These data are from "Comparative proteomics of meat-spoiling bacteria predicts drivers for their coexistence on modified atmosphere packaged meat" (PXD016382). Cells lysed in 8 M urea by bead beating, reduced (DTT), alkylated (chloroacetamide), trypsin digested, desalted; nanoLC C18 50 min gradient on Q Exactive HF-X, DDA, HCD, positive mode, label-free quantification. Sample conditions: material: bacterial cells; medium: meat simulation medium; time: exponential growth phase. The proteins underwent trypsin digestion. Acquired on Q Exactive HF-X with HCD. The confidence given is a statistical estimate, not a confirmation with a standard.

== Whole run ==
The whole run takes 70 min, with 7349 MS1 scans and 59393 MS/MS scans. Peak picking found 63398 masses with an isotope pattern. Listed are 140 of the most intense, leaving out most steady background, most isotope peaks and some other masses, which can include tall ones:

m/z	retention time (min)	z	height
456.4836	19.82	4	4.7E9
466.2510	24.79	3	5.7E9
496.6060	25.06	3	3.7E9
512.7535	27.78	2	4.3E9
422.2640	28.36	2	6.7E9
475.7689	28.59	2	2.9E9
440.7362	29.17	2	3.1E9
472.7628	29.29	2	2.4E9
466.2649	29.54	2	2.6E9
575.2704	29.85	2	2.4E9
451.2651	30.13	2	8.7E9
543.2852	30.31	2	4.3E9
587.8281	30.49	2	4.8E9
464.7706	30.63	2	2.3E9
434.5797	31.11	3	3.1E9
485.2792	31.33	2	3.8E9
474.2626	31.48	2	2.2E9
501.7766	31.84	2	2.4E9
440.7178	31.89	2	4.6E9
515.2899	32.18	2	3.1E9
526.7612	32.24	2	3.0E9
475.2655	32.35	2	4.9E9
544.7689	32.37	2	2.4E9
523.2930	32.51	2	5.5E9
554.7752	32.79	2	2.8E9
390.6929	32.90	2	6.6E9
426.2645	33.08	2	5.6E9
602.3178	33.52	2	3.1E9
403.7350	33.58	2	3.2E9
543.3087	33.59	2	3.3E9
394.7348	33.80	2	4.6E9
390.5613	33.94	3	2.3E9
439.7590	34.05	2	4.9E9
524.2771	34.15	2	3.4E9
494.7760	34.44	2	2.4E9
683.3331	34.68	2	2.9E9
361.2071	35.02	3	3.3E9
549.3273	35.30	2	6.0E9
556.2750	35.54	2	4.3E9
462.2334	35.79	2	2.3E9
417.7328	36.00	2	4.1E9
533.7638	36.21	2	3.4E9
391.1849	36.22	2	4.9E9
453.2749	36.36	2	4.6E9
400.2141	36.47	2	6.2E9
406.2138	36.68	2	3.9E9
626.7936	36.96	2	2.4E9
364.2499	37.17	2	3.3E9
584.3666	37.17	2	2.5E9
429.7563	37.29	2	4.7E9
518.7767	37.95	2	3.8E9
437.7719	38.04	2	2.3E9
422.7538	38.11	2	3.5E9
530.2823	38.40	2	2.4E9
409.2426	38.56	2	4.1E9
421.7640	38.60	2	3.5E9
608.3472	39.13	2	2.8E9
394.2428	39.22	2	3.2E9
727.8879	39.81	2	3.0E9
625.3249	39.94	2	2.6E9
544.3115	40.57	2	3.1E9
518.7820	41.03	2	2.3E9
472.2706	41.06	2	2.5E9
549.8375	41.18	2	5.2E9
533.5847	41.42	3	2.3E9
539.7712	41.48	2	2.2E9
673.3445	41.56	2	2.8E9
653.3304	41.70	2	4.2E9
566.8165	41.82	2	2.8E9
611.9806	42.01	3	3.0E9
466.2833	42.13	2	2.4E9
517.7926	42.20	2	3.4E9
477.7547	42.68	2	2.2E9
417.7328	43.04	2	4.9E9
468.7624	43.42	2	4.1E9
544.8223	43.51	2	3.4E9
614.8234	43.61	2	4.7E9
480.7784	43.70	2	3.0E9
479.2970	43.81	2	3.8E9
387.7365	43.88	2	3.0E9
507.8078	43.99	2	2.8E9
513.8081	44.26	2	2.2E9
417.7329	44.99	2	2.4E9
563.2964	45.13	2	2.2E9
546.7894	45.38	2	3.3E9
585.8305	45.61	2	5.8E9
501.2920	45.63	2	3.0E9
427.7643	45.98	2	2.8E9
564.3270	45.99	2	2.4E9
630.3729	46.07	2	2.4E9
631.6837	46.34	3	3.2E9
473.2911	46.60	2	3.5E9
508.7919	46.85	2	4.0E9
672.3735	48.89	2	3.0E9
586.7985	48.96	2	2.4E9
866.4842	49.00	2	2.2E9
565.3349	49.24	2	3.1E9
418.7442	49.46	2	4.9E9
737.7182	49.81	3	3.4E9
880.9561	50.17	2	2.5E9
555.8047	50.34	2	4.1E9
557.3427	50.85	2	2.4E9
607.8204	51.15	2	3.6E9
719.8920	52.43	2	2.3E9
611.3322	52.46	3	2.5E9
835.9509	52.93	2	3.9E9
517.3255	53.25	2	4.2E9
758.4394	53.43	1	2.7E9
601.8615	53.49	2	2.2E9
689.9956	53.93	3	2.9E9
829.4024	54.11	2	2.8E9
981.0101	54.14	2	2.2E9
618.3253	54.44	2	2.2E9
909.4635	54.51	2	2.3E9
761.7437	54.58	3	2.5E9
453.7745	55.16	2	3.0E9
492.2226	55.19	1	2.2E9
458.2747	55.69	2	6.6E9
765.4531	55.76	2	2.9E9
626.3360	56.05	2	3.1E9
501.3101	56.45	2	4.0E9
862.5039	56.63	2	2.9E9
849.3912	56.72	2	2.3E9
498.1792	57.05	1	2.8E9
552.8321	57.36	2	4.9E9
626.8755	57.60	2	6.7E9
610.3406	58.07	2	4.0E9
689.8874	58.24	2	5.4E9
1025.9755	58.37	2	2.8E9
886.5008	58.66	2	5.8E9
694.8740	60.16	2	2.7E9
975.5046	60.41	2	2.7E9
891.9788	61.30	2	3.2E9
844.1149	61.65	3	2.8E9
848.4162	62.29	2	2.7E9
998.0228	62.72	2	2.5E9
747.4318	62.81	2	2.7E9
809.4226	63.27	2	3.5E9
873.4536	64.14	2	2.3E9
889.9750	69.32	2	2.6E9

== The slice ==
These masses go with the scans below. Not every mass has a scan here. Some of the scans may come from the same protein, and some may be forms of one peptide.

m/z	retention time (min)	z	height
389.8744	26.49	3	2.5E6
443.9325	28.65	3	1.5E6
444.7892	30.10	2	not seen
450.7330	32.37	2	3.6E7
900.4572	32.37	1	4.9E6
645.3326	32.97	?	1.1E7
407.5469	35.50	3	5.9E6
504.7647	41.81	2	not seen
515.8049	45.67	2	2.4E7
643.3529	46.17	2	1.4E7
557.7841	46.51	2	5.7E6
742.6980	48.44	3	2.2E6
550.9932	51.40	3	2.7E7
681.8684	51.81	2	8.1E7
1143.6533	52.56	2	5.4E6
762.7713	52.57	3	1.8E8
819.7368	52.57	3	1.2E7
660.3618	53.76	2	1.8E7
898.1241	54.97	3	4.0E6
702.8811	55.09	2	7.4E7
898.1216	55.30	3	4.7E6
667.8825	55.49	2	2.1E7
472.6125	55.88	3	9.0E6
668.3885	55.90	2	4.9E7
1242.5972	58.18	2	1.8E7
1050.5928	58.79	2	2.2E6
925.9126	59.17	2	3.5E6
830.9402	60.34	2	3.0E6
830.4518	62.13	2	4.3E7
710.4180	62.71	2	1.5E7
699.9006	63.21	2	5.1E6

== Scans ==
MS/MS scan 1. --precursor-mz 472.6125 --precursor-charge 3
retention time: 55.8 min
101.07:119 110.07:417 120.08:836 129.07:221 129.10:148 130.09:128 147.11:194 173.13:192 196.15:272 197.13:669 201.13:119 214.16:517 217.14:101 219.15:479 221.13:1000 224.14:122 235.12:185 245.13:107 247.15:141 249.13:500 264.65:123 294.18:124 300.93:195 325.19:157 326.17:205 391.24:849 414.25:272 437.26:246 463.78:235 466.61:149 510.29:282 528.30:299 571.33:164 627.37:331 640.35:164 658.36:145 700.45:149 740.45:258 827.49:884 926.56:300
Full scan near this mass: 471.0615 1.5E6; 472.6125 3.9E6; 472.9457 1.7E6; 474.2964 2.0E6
Assigned peaks:
a1	101.07
imm(H)	110.07
imm(F)	120.08
y1-H2O	129.10
y1-NH3	130.09
y1	147.11
internal SL-CO	173.13
internal SL	201.13
a2	214.16
internal PF-CO	217.14
internal FV-CO	219.15
internal TF-CO	221.13
b2-H2O	224.14
internal HP	235.12
internal PF	245.13
internal FV	247.15
internal TF	249.13
y4 2+	264.65
y2	294.18
b3-H2O	325.19
b3-NH3	326.17
y3	391.24
y7 2+	414.25
internal SLVH	437.26
y8 2+	463.78
p-H2O 3+	466.61
y4-H2O	510.29
y4	528.30
b5-H2O	571.33
y5	627.37
b6-H2O	658.36
y6	740.45
y7	827.49
y8	926.56
Plausible peptides:
1. QITFVSLVHPFK	firm, 99%
Source protein: Uncharacterized protein (C122C_1811, A0A9Q3XTV7)

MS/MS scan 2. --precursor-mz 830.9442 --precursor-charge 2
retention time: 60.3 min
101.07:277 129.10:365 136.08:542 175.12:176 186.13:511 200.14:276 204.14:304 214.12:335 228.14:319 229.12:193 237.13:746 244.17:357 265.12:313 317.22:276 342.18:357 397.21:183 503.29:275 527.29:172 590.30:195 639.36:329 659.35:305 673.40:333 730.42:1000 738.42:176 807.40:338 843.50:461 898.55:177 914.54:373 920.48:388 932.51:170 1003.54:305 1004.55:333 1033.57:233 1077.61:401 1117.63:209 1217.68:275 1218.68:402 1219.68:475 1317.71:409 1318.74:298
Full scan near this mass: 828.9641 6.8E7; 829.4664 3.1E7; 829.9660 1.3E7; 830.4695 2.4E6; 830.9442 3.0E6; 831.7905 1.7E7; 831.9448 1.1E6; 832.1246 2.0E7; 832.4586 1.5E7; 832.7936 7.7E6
Assigned peaks:
y1-H2O	129.10
imm(Y)	136.08
b2	229.12
y2	244.17
y7	807.40
y8	920.48
y9	1033.57
Plausible peptides:
1. IDVNWLLN[Deamidated]DVYAPK	fair, 80%
Source protein: Polyprenyl synthetase family protein (KIJ12_03265, A0A9Q3SUX0), if the peptide is right

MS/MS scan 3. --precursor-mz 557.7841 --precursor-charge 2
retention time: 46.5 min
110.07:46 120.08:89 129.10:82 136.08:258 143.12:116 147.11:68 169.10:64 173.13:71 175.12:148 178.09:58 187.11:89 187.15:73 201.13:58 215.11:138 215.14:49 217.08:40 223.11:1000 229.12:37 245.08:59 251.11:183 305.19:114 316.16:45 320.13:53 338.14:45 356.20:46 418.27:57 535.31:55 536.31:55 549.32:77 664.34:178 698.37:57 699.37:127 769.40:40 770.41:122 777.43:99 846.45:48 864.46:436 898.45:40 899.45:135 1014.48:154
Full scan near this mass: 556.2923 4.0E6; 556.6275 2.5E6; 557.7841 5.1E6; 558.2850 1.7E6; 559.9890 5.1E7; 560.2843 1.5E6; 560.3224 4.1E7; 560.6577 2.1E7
Assigned peaks:
y1-H2O	129.10
imm(Y)	136.08
y1	147.11
internal SI-CO	173.13
internal SI	201.13
a2	223.11
internal ID	229.12
b2	251.11
y3	305.19
internal SID	316.16
b3-H2O	320.13
b3	338.14
y4	418.27
y5	549.32
y6	664.34
y7	777.43
y8-H2O	846.45
y8	864.46
Plausible peptides:
1. SYSIDMLGTK	firm, 99%
Source protein: Probable potassium transport system protein Kup (kup, A0A9Q3SYJ9)

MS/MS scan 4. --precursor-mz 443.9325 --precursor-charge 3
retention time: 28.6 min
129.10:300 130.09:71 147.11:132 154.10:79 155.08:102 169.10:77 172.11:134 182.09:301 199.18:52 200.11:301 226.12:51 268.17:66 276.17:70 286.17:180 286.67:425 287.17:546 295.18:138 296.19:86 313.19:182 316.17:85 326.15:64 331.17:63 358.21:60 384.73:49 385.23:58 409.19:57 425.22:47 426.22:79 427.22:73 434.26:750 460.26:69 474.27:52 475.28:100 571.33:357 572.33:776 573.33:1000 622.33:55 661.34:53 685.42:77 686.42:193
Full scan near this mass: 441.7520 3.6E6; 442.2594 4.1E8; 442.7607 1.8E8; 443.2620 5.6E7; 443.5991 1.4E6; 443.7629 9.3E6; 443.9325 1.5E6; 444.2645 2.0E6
Assigned peaks: nothing assigned
Plausible peptides: unknown

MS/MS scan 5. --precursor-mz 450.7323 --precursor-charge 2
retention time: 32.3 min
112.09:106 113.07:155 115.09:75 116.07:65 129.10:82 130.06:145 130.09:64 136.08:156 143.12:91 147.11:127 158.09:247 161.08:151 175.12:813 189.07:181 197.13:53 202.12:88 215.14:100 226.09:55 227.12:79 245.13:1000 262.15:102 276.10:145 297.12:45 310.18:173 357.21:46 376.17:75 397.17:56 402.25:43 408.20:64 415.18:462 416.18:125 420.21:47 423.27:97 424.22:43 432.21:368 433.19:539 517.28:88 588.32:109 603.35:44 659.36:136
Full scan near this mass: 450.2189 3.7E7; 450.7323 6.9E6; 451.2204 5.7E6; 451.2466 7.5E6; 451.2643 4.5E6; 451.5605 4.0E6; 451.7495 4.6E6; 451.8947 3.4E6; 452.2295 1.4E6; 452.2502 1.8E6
Assigned peaks:
y1-H2O	129.10
y1-NH3	130.09
imm(Y)	136.08
y1	147.11
b2-H2O	226.09
b3-H2O	297.12
y2	310.18
y3	423.27
Plausible peptides:
1. ENAYIYK	good, 85%
Source protein: DUF4811 domain-containing protein (C122C_0279, A0A9Q3SXE7)

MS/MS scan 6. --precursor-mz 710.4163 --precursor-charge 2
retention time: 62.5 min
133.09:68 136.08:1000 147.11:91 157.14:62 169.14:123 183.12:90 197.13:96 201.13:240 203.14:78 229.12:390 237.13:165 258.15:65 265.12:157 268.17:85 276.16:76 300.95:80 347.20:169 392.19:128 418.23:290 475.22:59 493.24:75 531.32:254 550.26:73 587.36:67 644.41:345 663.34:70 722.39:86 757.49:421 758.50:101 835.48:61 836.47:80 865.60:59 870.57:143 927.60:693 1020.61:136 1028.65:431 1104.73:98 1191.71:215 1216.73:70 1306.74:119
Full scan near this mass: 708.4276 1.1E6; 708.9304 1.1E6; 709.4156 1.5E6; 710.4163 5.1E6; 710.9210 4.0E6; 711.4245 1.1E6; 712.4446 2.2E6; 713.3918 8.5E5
Assigned peaks:
imm(Y)	136.08
y1	147.11
a2	201.13
b2	229.12
internal YT-CO	237.13
y2-H2O	258.15
internal YT	265.12
y2	276.16
y3	347.20
b3	392.19
y4	418.23
b4-H2O	475.22
b4	493.24
y5	531.32
b5	550.26
y11-H2O 2+	587.36
y6	644.41
b6	663.34
y7	757.49
y8	870.57
y9	927.60
y10	1028.65
y11	1191.71
y12	1306.74
Plausible peptides:
1. LDYTGLLLLAAEK	firm, 99%
Source protein: Uncharacterized protein (C122C_1811, A0A9Q3XTV7)

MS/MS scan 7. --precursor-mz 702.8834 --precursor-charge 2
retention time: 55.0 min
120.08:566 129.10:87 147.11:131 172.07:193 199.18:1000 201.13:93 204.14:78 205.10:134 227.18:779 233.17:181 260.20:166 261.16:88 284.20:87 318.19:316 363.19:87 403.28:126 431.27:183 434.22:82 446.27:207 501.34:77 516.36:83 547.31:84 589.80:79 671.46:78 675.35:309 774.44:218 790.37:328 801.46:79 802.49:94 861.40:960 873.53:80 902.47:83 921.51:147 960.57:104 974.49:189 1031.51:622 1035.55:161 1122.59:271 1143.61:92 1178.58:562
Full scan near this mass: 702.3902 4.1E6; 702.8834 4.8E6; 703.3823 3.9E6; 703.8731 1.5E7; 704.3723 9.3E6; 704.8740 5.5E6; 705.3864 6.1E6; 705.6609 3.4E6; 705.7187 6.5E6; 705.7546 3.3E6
Assigned peaks:
imm(F)	120.08
y1-H2O	129.10
y1	147.11
a2	199.18
internal FG	205.10
b2	227.18
internal LF-CO	233.17
y2	260.20
internal LF	261.16
internal LFG	318.19
a4	403.28
b4	431.27
y4	446.27
y11 2+	589.80
y7	790.37
y8	861.40
y9	974.49
y10	1031.51
y11	1178.58
Plausible peptides:
1. LLFGIADNDGEIK	firm, 99%
Source protein: DUF4811 domain-containing protein (C122C_0279, A0A9Q3SXE7)
Another precursor seems to contribute: GNISNFVQLAGMR, 2+, precursor 703.87. Ions: b2 172.07, y3 363.19, y4 434.22, y5 547.31, y7 774.44, y8 921.51, y9 1035.55, y10 1122.59

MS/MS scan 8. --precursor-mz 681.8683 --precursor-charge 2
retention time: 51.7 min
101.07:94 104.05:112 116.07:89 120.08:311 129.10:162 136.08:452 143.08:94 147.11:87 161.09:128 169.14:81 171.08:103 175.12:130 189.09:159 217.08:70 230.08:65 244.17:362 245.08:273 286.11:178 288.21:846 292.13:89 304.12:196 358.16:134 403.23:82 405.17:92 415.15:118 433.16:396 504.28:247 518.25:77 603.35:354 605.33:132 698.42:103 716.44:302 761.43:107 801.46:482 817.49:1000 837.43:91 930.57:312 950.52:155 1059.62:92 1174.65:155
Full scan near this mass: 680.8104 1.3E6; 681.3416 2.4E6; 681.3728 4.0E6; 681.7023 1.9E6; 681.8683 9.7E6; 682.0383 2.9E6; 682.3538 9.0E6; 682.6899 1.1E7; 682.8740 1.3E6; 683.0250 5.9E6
Assigned peaks:
a2	161.09
b2-H2O	171.08
y1	175.12
b2	189.09
internal TD	217.08
internal DE	245.08
b3-H2O	286.11
y2	288.21
b3	304.12
internal DEI	358.16
y3	403.23
a4	405.17
b4-H2O	415.15
b4	433.16
y4	504.28
y5	603.35
y6	716.44
y7	817.49
y8	930.57
y9	1059.62
y10	1174.65
Plausible peptides:
1. STDEITLVTDIR	firm, 99%
Source protein: Hypoxanthine phosphoribosyltransferase (hpt, A0A9Q3XUM9)

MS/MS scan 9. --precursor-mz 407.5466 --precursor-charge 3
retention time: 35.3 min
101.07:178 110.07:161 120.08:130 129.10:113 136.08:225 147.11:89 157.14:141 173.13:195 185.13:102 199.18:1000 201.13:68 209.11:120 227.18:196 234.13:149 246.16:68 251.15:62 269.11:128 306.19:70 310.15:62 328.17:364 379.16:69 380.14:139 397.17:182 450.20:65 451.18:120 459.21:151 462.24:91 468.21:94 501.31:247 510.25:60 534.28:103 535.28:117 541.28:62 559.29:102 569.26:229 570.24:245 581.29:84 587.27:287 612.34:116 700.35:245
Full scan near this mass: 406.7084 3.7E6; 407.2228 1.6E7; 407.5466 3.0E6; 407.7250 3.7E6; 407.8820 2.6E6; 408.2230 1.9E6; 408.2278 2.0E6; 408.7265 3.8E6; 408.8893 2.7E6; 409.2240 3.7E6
Assigned peaks:
imm(H)	110.07
imm(F)	120.08
imm(Y)	136.08
y2	246.16
b2	251.15
y4	462.24
y5-H2O	541.28
y5	559.29
Plausible peptides:
1. LHTFYPSEAR	good, 90%
Source protein: Probable potassium transport system protein Kup (kup, A0A9Q3SYJ9)

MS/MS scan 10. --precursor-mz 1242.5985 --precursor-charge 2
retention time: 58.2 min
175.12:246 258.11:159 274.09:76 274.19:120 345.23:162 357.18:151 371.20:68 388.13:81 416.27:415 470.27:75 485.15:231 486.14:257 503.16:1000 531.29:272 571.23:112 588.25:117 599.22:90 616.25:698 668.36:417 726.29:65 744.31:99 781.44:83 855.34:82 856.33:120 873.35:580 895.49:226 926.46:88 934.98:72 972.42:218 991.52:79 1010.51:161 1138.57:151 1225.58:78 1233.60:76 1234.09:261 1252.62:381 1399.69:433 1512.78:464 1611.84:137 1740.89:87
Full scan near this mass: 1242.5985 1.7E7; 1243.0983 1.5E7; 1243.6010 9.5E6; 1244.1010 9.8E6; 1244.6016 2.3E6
Assigned peaks:
y1	175.12
internal QE	258.11
b2	274.09
y2	274.19
y3	345.23
internal DIQ	357.18
internal IQE	371.20
b3	388.13
y4	416.27
internal IQEV	470.27
b4-H2O	485.15
b4-NH3	486.14
b4	503.16
y5	531.29
a5	588.25
b5-NH3	599.22
b5	616.25
y6	668.36
b6-H2O	726.29
b6	744.31
y7	781.44
b7-H2O	855.34
b7-NH3	856.33
b7	873.35
y8	895.49
y16-NH3 2+	926.46
y16 2+	934.98
b8	972.42
y17 2+	991.52
y9	1010.51
y10	1138.57
p-NH3 2+	1234.09
y11	1252.62
y12	1399.69
y13	1512.78
y14	1611.84
y15	1740.89
Plausible peptides:
1. [Formyl]-MNNDIQEVLFNQDNIHDAAVR	fair, 75%
Source protein: Hypoxanthine phosphoribosyltransferase (hpt, A0A9Q3XUM9), if the peptide is right

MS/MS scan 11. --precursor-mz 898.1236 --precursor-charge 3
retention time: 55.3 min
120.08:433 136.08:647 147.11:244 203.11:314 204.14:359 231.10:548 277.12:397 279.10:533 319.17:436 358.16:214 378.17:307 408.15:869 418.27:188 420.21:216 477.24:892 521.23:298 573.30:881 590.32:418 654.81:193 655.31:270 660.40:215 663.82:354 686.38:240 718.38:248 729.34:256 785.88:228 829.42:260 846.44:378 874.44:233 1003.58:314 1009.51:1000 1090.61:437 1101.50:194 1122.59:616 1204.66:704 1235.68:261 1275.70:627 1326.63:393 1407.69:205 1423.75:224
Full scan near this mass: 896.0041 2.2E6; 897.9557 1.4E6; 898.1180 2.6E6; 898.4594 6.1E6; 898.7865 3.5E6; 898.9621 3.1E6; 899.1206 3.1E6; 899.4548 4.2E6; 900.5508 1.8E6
Assigned peaks:
imm(F)	120.08
imm(Y)	136.08
y1	147.11
y2	204.14
y3	319.17
y5	477.24
y6-NH3	573.30
y6	590.32
b13-H2O 2+	654.81
b13-NH3 2+	655.31
b13 2+	663.82
y7	718.38
b14 2+	729.34
b15 2+	785.88
y8-NH3	829.42
y8	846.44
y9	1009.51
y10	1122.59
y11	1235.68
b13	1326.63
y13	1423.75
Plausible peptides:
1. EIHSAGPSTQNFGMLLYQQIGTN[Deamidated]GK	firm, 98%
Source protein: DUF4811 domain-containing protein (C122C_0279, A0A9Q3SXE7)

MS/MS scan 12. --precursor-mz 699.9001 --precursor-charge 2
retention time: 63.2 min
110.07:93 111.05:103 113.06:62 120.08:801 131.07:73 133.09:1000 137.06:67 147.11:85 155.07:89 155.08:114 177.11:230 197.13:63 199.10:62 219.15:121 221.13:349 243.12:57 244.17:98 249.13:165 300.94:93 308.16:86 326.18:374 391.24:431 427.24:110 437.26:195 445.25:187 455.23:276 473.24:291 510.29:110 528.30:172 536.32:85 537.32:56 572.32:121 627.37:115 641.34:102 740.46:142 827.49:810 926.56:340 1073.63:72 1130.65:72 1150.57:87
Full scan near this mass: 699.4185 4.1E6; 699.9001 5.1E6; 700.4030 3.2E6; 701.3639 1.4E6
Against scan 1, this peptide measures about 17.03 Da lighter. Shared peaks include that scan's y1, y3, y4, y5, y6, y7 and y8.
Assigned peaks:
imm(H)	110.07
imm(F)	120.08
y1	147.11
a2	197.13
internal TF-CO	221.13
internal TF	249.13
b3-H2O	308.16
b3	326.18
y3	391.24
internal SLVH	437.26
a4	445.25
b4-H2O	455.23
b4	473.24
y4-H2O	510.29
y4	528.30
y9 2+	537.32
b5	572.32
y5	627.37
b6-H2O	641.34
y6	740.46
y7	827.49
y8	926.56
y9	1073.63
Plausible peptides:
1. [Gln->pyro-Glu]-QITFVSLVHPFK	firm, 99%
Source protein: Uncharacterized protein (C122C_1811, A0A9Q3XTV7)

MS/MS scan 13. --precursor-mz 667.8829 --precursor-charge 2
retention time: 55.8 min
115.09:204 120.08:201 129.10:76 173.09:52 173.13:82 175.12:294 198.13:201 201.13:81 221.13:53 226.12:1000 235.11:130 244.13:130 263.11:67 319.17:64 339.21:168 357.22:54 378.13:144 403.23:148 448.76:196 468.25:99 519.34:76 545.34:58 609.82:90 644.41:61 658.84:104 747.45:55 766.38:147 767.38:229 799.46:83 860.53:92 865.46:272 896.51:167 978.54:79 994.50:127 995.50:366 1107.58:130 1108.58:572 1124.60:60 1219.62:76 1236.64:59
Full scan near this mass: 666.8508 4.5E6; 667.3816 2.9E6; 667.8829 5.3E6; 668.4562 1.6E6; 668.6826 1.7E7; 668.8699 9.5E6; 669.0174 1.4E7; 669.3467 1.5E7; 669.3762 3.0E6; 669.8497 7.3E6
Assigned peaks:
imm(F)	120.08
b2	173.09
y1	175.12
b3-H2O	226.12
b3	244.13
b4-H2O	339.21
b4	357.22
y9	865.46
y10	978.54
Plausible peptides:
1. TAALLGFSAIAGSR	good, 90%
Source protein: Polyprenyl synthetase family protein (KIJ12_03265, A0A9Q3SUX0)
Another precursor seems to contribute: DFDVIDIPFKK, 2+, precursor 668.87. Ions: b2 263.11, b3 378.13, y4 519.34, y6 747.45, y7 860.53

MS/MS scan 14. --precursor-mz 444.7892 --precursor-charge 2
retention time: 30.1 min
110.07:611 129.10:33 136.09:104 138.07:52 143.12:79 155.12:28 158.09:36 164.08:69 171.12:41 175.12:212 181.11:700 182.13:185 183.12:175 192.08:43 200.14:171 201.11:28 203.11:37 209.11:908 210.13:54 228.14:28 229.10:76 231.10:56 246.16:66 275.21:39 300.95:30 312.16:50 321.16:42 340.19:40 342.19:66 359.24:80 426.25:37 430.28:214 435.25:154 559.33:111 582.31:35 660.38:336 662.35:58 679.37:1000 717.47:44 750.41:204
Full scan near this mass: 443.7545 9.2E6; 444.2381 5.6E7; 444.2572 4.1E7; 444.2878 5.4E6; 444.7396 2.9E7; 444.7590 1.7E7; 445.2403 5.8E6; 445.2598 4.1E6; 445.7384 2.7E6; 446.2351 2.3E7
Assigned peaks: nothing assigned
Plausible peptides: unknown

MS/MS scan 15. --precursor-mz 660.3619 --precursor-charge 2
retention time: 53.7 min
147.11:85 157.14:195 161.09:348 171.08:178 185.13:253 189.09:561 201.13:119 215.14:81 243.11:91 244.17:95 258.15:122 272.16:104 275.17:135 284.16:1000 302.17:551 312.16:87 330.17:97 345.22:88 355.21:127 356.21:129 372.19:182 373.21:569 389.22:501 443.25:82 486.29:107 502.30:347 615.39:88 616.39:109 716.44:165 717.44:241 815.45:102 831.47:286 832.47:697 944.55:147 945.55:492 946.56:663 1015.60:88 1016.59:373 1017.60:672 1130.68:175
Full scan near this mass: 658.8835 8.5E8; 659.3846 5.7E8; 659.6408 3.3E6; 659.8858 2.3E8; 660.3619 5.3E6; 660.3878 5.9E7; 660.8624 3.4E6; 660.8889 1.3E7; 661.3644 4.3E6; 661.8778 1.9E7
Assigned peaks:
y1	147.11
b2	215.14
y2	244.17
Plausible peptides:
1. LTAFQSEWLPK	tentative, 50%
2. NGMALKVMNVNK selected as M+1	speculative, 20%
Source protein: Polyprenyl synthetase family protein (KIJ12_03265, A0A9Q3SUX0), if the peptide is right

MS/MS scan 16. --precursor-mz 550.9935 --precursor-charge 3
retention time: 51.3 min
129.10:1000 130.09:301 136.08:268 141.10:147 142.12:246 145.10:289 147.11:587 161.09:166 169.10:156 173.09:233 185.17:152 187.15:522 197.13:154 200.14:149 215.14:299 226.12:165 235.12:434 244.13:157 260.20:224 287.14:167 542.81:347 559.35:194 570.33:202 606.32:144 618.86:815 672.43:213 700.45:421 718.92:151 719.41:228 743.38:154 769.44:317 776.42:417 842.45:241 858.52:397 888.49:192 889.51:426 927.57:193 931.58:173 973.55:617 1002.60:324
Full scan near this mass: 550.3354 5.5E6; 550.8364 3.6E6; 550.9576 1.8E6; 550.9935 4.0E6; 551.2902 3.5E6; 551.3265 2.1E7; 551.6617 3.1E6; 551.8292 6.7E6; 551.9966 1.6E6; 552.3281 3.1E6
Assigned peaks:
y1-H2O	129.10
y1-NH3	130.09
y1	147.11
y3-H2O 2+	173.09
a2	187.15
b2-H2O	197.13
b2	215.14
internal PH	235.12
y5-H2O 2+	244.13
y11 2+	570.33
y6	606.32
y12 2+	618.86
y14 2+	718.92
y15 2+	769.44
y8	776.42
y9	889.51
y10	1002.60
Plausible peptides:
1. ITSLPHLIGITAASEK	firm, 99%
Source protein: Polyprenyl synthetase family protein (KIJ12_03265, A0A9Q3SUX0)
Another precursor seems to contribute: KDWLAEVIK, 2+, precursor 551.32. Ions: y2 260.20, y5 559.35, y6 672.43, b6 743.38, b7 842.45, y7 858.52, y8 973.55

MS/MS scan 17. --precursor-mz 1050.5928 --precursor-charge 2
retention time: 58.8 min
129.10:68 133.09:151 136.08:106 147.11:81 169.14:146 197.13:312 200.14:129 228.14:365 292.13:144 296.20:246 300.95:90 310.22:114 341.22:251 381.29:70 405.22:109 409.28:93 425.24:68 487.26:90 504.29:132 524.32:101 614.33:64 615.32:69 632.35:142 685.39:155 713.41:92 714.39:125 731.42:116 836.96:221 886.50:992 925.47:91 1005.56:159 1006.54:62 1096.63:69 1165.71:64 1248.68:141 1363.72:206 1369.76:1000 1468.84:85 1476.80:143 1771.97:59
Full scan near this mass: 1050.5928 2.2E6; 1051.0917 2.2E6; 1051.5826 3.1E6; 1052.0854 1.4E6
Assigned peaks:
y1-H2O	129.10
imm(Y)	136.08
y1	147.11
internal VP-CO	169.14
internal VP	197.13
a2	200.14
b2	228.14
internal YQ	292.13
b3	341.22
internal IYQ	405.22
b4-NH3	487.26
b4	504.29
b5-H2O	614.33
b5-NH3	615.32
b5	632.35
y13 2+	685.39
b6-NH3	714.39
b6	731.42
y13	1369.76
y14	1468.84
Plausible peptides:
1. QVIYQVPPTWVALTTGQAK	good, 90%
Source protein: DUF4811 domain-containing protein (C122C_0279, A0A9Q3SXE7)

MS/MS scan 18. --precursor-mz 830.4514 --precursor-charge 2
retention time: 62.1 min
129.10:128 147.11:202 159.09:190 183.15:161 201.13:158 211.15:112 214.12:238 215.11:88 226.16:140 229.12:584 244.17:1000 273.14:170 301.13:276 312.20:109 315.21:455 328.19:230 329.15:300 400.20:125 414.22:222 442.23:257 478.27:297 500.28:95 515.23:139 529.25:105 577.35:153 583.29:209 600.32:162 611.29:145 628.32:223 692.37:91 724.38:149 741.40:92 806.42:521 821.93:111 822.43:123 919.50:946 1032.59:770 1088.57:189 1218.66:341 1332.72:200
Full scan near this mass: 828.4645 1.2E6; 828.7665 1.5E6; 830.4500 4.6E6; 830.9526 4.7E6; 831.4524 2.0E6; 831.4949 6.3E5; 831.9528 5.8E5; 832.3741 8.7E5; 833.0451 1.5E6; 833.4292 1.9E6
Assigned peaks:
y1-H2O	129.10
y1	147.11
imm(W)	159.09
a2	201.13
internal VN	214.12
internal DV	215.11
y2-H2O	226.16
b2	229.12
y2	244.17
internal NW-CO	273.14
internal NW	301.13
y3	315.21
b3	328.19
internal DVN	329.15
internal VNW	400.20
internal NWL	414.22
b4	442.23
y4	478.27
internal DVNW	515.23
y5	577.35
a5	600.32
b5-NH3	611.29
b5	628.32
y6	692.37
b6-NH3	724.38
b6	741.40
y7	806.42
p-NH3 2+	821.93
p-NH3 2+ M+1	822.43
y8	919.50
y9	1032.59
y10	1218.66
y11	1332.72
Plausible peptides:
1. IDVNWLLNDVYAPK	firm, 99%
Source protein: Polyprenyl synthetase family protein (KIJ12_03265, A0A9Q3SUX0)

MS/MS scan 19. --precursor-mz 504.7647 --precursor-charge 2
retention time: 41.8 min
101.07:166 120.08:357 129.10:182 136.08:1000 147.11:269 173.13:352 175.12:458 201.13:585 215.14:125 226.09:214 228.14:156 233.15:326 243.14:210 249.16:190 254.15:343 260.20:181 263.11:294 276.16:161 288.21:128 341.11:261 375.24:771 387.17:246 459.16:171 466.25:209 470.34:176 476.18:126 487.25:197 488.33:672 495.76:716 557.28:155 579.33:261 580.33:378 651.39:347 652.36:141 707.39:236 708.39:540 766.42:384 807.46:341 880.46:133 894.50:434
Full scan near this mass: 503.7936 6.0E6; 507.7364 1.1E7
Assigned peaks:
a1	101.07
imm(Y)	136.08
internal LS-CO	173.13
y1	175.12
internal LS	201.13
b2-NH3	226.09
y2	288.21
b3-NH3	341.11
y3	375.24
y4	488.33
p-H2O 2+	495.76
y5	651.39
y6	766.42
y7	880.46
Plausible peptides:
1. QNDYLSLR	firm, 99%
Source protein: Probable potassium transport system protein Kup (kup, A0A9Q3SYJ9)

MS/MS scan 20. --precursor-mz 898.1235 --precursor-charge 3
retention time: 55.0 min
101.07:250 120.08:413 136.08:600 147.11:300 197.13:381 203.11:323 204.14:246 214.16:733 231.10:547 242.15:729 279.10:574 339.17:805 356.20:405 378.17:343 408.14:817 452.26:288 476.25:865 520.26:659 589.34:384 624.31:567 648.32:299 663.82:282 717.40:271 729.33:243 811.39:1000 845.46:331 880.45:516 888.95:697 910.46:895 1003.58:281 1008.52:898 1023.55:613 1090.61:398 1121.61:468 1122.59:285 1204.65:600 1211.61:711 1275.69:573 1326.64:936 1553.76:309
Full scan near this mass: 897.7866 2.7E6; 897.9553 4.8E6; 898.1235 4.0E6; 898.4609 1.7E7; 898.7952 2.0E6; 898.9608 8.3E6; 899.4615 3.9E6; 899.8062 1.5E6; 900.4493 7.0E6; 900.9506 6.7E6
Assigned peaks:
imm(Q)	101.07
imm(F)	120.08
imm(Y)	136.08
y1	147.11
y2	204.14
y5	476.25
b5-H2O	520.26
y6	589.34
b13 2+	663.82
y7	717.40
b14 2+	729.33
y8	845.46
y9	1008.52
y10	1121.61
b13	1326.64
Plausible peptides:
1. EIHSAGPSTQNFGMLLYQQIGTNGK selected as M+1	good, 90%
Source protein: DUF4811 domain-containing protein (C122C_0279, A0A9Q3SXE7)

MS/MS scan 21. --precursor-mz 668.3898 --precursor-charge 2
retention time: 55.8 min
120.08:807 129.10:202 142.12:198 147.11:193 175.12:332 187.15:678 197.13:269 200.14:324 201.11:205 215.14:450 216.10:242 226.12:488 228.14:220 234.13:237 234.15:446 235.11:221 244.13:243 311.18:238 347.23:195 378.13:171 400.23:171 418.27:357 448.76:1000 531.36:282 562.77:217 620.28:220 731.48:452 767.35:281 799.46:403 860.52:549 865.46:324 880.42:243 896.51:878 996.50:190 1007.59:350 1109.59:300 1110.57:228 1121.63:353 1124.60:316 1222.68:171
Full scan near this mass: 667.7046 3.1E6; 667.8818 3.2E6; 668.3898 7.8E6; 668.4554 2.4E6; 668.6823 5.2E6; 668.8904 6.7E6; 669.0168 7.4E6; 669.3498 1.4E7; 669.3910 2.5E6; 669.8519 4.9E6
Assigned peaks: nothing assigned
Plausible peptides: unknown

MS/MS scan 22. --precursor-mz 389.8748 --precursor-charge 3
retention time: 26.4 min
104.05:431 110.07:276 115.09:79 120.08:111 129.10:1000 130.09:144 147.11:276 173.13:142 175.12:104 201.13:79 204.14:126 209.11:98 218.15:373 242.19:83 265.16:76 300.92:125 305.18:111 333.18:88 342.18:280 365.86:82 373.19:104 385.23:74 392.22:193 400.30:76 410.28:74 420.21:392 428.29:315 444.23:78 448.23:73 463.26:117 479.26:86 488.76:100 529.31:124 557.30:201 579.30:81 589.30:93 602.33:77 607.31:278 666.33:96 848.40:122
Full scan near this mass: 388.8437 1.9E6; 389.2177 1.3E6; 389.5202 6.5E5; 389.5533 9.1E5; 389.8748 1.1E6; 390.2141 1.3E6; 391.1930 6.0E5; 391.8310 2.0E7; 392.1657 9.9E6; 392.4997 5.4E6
Assigned peaks: nothing assigned
Plausible peptides: unidentified

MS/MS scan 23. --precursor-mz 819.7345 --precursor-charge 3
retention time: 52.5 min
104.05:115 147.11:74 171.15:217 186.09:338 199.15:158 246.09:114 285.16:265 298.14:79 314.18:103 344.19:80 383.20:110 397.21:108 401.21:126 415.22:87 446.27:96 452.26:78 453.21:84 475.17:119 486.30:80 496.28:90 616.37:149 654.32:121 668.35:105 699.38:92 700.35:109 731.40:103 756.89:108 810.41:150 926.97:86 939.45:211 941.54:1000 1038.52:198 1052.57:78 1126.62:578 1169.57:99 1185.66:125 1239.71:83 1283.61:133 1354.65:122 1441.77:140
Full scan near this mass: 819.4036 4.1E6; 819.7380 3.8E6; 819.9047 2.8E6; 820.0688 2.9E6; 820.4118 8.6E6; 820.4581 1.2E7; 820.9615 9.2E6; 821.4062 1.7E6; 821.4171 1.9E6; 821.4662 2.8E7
Assigned peaks:
imm(M)	104.05
b2	246.09
b4	475.17
y6	668.35
y12 2+	700.35
y13 2+	756.89
Plausible peptides:
1. MNNDIQEVLFNQDNIHDAAVR selected as M+1	fair, 80%
2. MNNDIQ[Deamidated]EVLFNQDNIHDAAVR	speculative, 5%
Source protein: Hypoxanthine phosphoribosyltransferase (hpt, A0A9Q3XUM9)

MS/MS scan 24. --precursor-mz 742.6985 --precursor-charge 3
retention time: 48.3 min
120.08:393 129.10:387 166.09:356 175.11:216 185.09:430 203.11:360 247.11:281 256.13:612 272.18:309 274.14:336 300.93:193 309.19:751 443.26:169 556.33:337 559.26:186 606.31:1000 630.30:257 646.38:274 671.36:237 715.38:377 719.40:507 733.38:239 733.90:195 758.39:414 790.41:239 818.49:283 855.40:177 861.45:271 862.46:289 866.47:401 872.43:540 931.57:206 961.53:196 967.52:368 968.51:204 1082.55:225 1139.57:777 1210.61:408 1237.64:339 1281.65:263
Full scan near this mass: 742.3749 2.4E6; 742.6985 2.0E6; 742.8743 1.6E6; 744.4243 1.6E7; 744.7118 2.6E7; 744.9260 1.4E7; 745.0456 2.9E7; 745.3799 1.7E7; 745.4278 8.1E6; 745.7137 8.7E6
Assigned peaks:
imm(F)	120.08
y2	272.18
y5	556.33
y6	671.36
y7	758.39
y8-NH3	855.40
y8	872.43
y9-H2O	967.52
y10	1082.55
Plausible peptides:
1. LKDFSMSYDGPLNSDGNIPR	good, 90%
Source protein: Uncharacterized protein (C122C_1811, A0A9Q3XTV7)

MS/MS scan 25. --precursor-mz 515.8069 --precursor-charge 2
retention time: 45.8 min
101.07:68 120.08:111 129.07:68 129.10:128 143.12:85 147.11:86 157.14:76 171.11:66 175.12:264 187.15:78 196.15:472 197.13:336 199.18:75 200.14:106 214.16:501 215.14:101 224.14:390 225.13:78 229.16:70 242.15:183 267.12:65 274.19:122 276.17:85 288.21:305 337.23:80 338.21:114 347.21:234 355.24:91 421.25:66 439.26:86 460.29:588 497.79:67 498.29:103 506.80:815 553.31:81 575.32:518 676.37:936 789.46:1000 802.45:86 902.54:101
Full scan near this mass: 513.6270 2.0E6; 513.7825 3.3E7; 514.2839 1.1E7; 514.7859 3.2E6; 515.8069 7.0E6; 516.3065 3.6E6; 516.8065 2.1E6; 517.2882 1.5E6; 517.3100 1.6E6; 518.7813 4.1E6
Assigned peaks:
a1	101.07
y1	175.12
internal LT-CO	187.15
internal LT-H2O	197.13
a2	214.16
internal LT	215.14
b2-H2O	224.14
b2-NH3	225.13
b2	242.15
y2	276.17
b3-H2O	337.23
b3-NH3	338.21
y3	347.21
b3	355.24
b4-NH3	439.26
y4	460.29
p-H2O 2+	506.80
b5-H2O	553.31
y5	575.32
y6	676.37
y7	789.46
y8	902.54
Plausible peptides:
1. QLLTDLATR	firm, 99%
Source protein: Polyprenyl synthetase family protein (KIJ12_03265, A0A9Q3SUX0)

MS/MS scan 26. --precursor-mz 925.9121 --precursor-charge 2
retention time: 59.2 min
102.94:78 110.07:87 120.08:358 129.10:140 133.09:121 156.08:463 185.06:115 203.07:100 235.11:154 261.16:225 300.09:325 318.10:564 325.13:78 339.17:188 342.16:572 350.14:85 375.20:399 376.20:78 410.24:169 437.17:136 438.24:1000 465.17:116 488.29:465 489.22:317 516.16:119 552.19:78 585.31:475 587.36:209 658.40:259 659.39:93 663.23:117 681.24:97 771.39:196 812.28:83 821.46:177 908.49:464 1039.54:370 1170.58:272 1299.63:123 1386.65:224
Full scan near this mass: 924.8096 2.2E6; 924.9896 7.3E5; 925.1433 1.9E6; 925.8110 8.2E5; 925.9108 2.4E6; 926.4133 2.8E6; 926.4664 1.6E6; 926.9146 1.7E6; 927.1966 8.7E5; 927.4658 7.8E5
Assigned peaks:
imm(F)	120.08
y1-H2O	129.10
b2-H2O	185.06
b2	203.07
internal FS	235.11
y3	261.16
b3-H2O	300.09
b3	318.10
internal SDF	350.14
y4	375.20
a4	437.17
b4	465.17
y5	488.29
y6	587.36
y7	658.40
b6-H2O	663.23
b6	681.24
b7	812.28
y8	821.46
y9	908.49
y10	1039.54
y11	1170.58
y12	1299.63
y13	1386.65
Plausible peptides:
1. DSDFSEMMSYAVLNGGK	firm, 99%
Source protein: Polyprenyl synthetase family protein (KIJ12_03265, A0A9Q3SUX0)

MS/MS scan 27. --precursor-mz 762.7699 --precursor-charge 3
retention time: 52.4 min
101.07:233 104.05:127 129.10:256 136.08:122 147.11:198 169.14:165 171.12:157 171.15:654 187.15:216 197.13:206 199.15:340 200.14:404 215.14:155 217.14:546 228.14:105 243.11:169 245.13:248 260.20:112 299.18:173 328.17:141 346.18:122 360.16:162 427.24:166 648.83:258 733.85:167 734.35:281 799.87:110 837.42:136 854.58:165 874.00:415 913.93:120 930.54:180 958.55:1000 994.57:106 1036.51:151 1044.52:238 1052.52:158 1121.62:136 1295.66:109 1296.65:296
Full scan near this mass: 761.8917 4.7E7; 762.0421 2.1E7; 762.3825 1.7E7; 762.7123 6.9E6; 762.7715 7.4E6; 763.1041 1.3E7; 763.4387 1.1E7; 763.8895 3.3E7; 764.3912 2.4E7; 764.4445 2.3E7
Assigned peaks:
imm(Q)	101.07
y1-H2O	129.10
imm(Y)	136.08
y1	147.11
b2	171.12
y4-NH3 2+	215.14
y2	260.20
b3	299.18
b4	427.24
y8	854.58
y16 2+	874.00
y17 2+	930.54
y18 2+	994.57
Plausible peptides:
1. LGQQITQDYAGEKPVVLSVLK	good, 90%
Source protein: Hypoxanthine phosphoribosyltransferase (hpt, A0A9Q3XUM9)

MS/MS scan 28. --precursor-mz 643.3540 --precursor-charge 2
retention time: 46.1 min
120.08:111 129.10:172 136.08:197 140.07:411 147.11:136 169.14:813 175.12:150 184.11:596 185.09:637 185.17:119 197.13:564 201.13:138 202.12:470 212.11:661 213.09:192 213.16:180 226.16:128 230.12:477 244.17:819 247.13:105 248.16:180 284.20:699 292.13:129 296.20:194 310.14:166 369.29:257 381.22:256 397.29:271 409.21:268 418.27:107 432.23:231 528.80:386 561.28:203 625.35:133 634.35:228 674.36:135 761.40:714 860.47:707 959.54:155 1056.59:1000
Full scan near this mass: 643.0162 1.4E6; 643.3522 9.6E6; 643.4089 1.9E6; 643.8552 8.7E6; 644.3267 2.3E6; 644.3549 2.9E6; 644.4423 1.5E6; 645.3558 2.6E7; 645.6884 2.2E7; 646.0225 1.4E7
Assigned peaks:
y1-H2O	129.10
y1	147.11
internal PV-CO	169.14
internal PV	197.13
internal SI	201.13
a2	202.12
b2-H2O	212.11
b2-NH3	213.09
y2-H2O	226.16
b2	230.12
y2	244.17
internal PVV	296.20
b3-NH3	310.14
b4-NH3	409.21
y4	432.23
y10 2+	528.80
y5	561.28
p-H2O 2+	634.35
y6	674.36
y7	761.40
y8	860.47
y9	959.54
y10	1056.59
Plausible peptides:
1. QTPVVSIEGMPK	firm, 99%
Source protein: Glutaredoxin-like protein NrdH (nrdH, A0A9Q3XTV9)

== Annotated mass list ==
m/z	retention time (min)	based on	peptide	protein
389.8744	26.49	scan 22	not assigned	-
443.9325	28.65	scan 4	not assigned	-
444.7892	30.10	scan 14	not assigned	-
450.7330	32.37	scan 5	ENAYIYK	DUF4811 domain-containing protein (A0A9Q3SXE7)
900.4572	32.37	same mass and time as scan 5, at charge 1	ENAYIYK	DUF4811 domain-containing protein (A0A9Q3SXE7)
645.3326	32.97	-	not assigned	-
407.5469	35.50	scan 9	LHTFYPSEAR	kup
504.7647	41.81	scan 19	QNDYLSLR	kup
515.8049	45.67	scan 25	QLLTDLATR	Polyprenyl synthetase family protein (A0A9Q3SUX0)
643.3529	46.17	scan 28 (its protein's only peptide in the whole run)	QTPVVSIEGMPK	nrdH (rests on one peptide)
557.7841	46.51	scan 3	SYSIDMLGTK	kup
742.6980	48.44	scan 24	LKDFSMSYDGPLNSDGNIPR	Uncharacterized protein (A0A9Q3XTV7)
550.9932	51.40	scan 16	ITSLPHLIGITAASEK	Polyprenyl synthetase family protein (A0A9Q3SUX0)
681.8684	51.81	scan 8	STDEITLVTDIR	hpt
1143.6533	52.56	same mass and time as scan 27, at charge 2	LGQQITQDYAGEKPVVLSVLK	hpt
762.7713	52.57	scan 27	LGQQITQDYAGEKPVVLSVLK	hpt
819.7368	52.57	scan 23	MNNDIQEVLFNQDNIHDAAVR selected as M+1 (uncertain)	hpt
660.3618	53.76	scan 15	LTAFQSEWLPK (only a guess)	Polyprenyl synthetase family protein (A0A9Q3SUX0), if the peptide is right
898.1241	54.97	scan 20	EIHSAGPSTQNFGMLLYQQIGTNGK selected as M+1	DUF4811 domain-containing protein (A0A9Q3SXE7)
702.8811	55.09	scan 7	LLFGIADNDGEIK	DUF4811 domain-containing protein (A0A9Q3SXE7)
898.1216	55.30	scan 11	EIHSAGPSTQNFGMLLYQQIGTN[Deamidated]GK	DUF4811 domain-containing protein (A0A9Q3SXE7)
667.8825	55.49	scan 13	TAALLGFSAIAGSR	Polyprenyl synthetase family protein (A0A9Q3SUX0)
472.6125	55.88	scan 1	QITFVSLVHPFK	Uncharacterized protein (A0A9Q3XTV7)
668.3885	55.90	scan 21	not assigned	-
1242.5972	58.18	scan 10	[Formyl]-MNNDIQEVLFNQDNIHDAAVR (uncertain)	hpt, if the peptide is right
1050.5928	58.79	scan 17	QVIYQVPPTWVALTTGQAK	DUF4811 domain-containing protein (A0A9Q3SXE7)
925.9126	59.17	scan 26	DSDFSEMMSYAVLNGGK	Polyprenyl synthetase family protein (A0A9Q3SUX0)
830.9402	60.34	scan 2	IDVNWLLN[Deamidated]DVYAPK (uncertain)	Polyprenyl synthetase family protein (A0A9Q3SUX0), if the peptide is right
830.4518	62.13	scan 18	IDVNWLLNDVYAPK	Polyprenyl synthetase family protein (A0A9Q3SUX0)
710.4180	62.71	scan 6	LDYTGLLLLAAEK	Uncharacterized protein (A0A9Q3XTV7)
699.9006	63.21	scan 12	[Gln->pyro-Glu]-QITFVSLVHPFK	Uncharacterized protein (A0A9Q3XTV7)

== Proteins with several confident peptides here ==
- Scans 1, 6, 12 and 24: 3 peptides of Uncharacterized protein (C122C_1811, A0A9Q3XTV7). These scans cover residues 24-36, 57-68 and 102-121 of its 164 residues.
- Scans 3, 9 and 19: 3 peptides of Probable potassium transport system protein Kup (kup, A0A9Q3SYJ9). These scans cover residues 333-342, 459-466 and 534-543 of its 679 residues.
- Scans 5, 7, 11, 17 and 20: 4 peptides of DUF4811 domain-containing protein (C122C_0279, A0A9Q3SXE7). These scans cover residues 64-95, 142-154 and 157-175 of its 225 residues.
- Scans 8, 23 and 27: 3 peptides of Hypoxanthine phosphoribosyltransferase (hpt, A0A9Q3XUM9). These scans cover residues 1-42 and 75-86 of its 179 residues. Scan 10 may belong here too.
- Scans 13, 16, 18, 25 and 26: 5 peptides of Polyprenyl synthetase family protein (KIJ12_03265, A0A9Q3SUX0). These scans cover residues 29-45, 177-204, 256-271 and 281-289 of its 309 residues. Scans 2 and 15 may belong here too.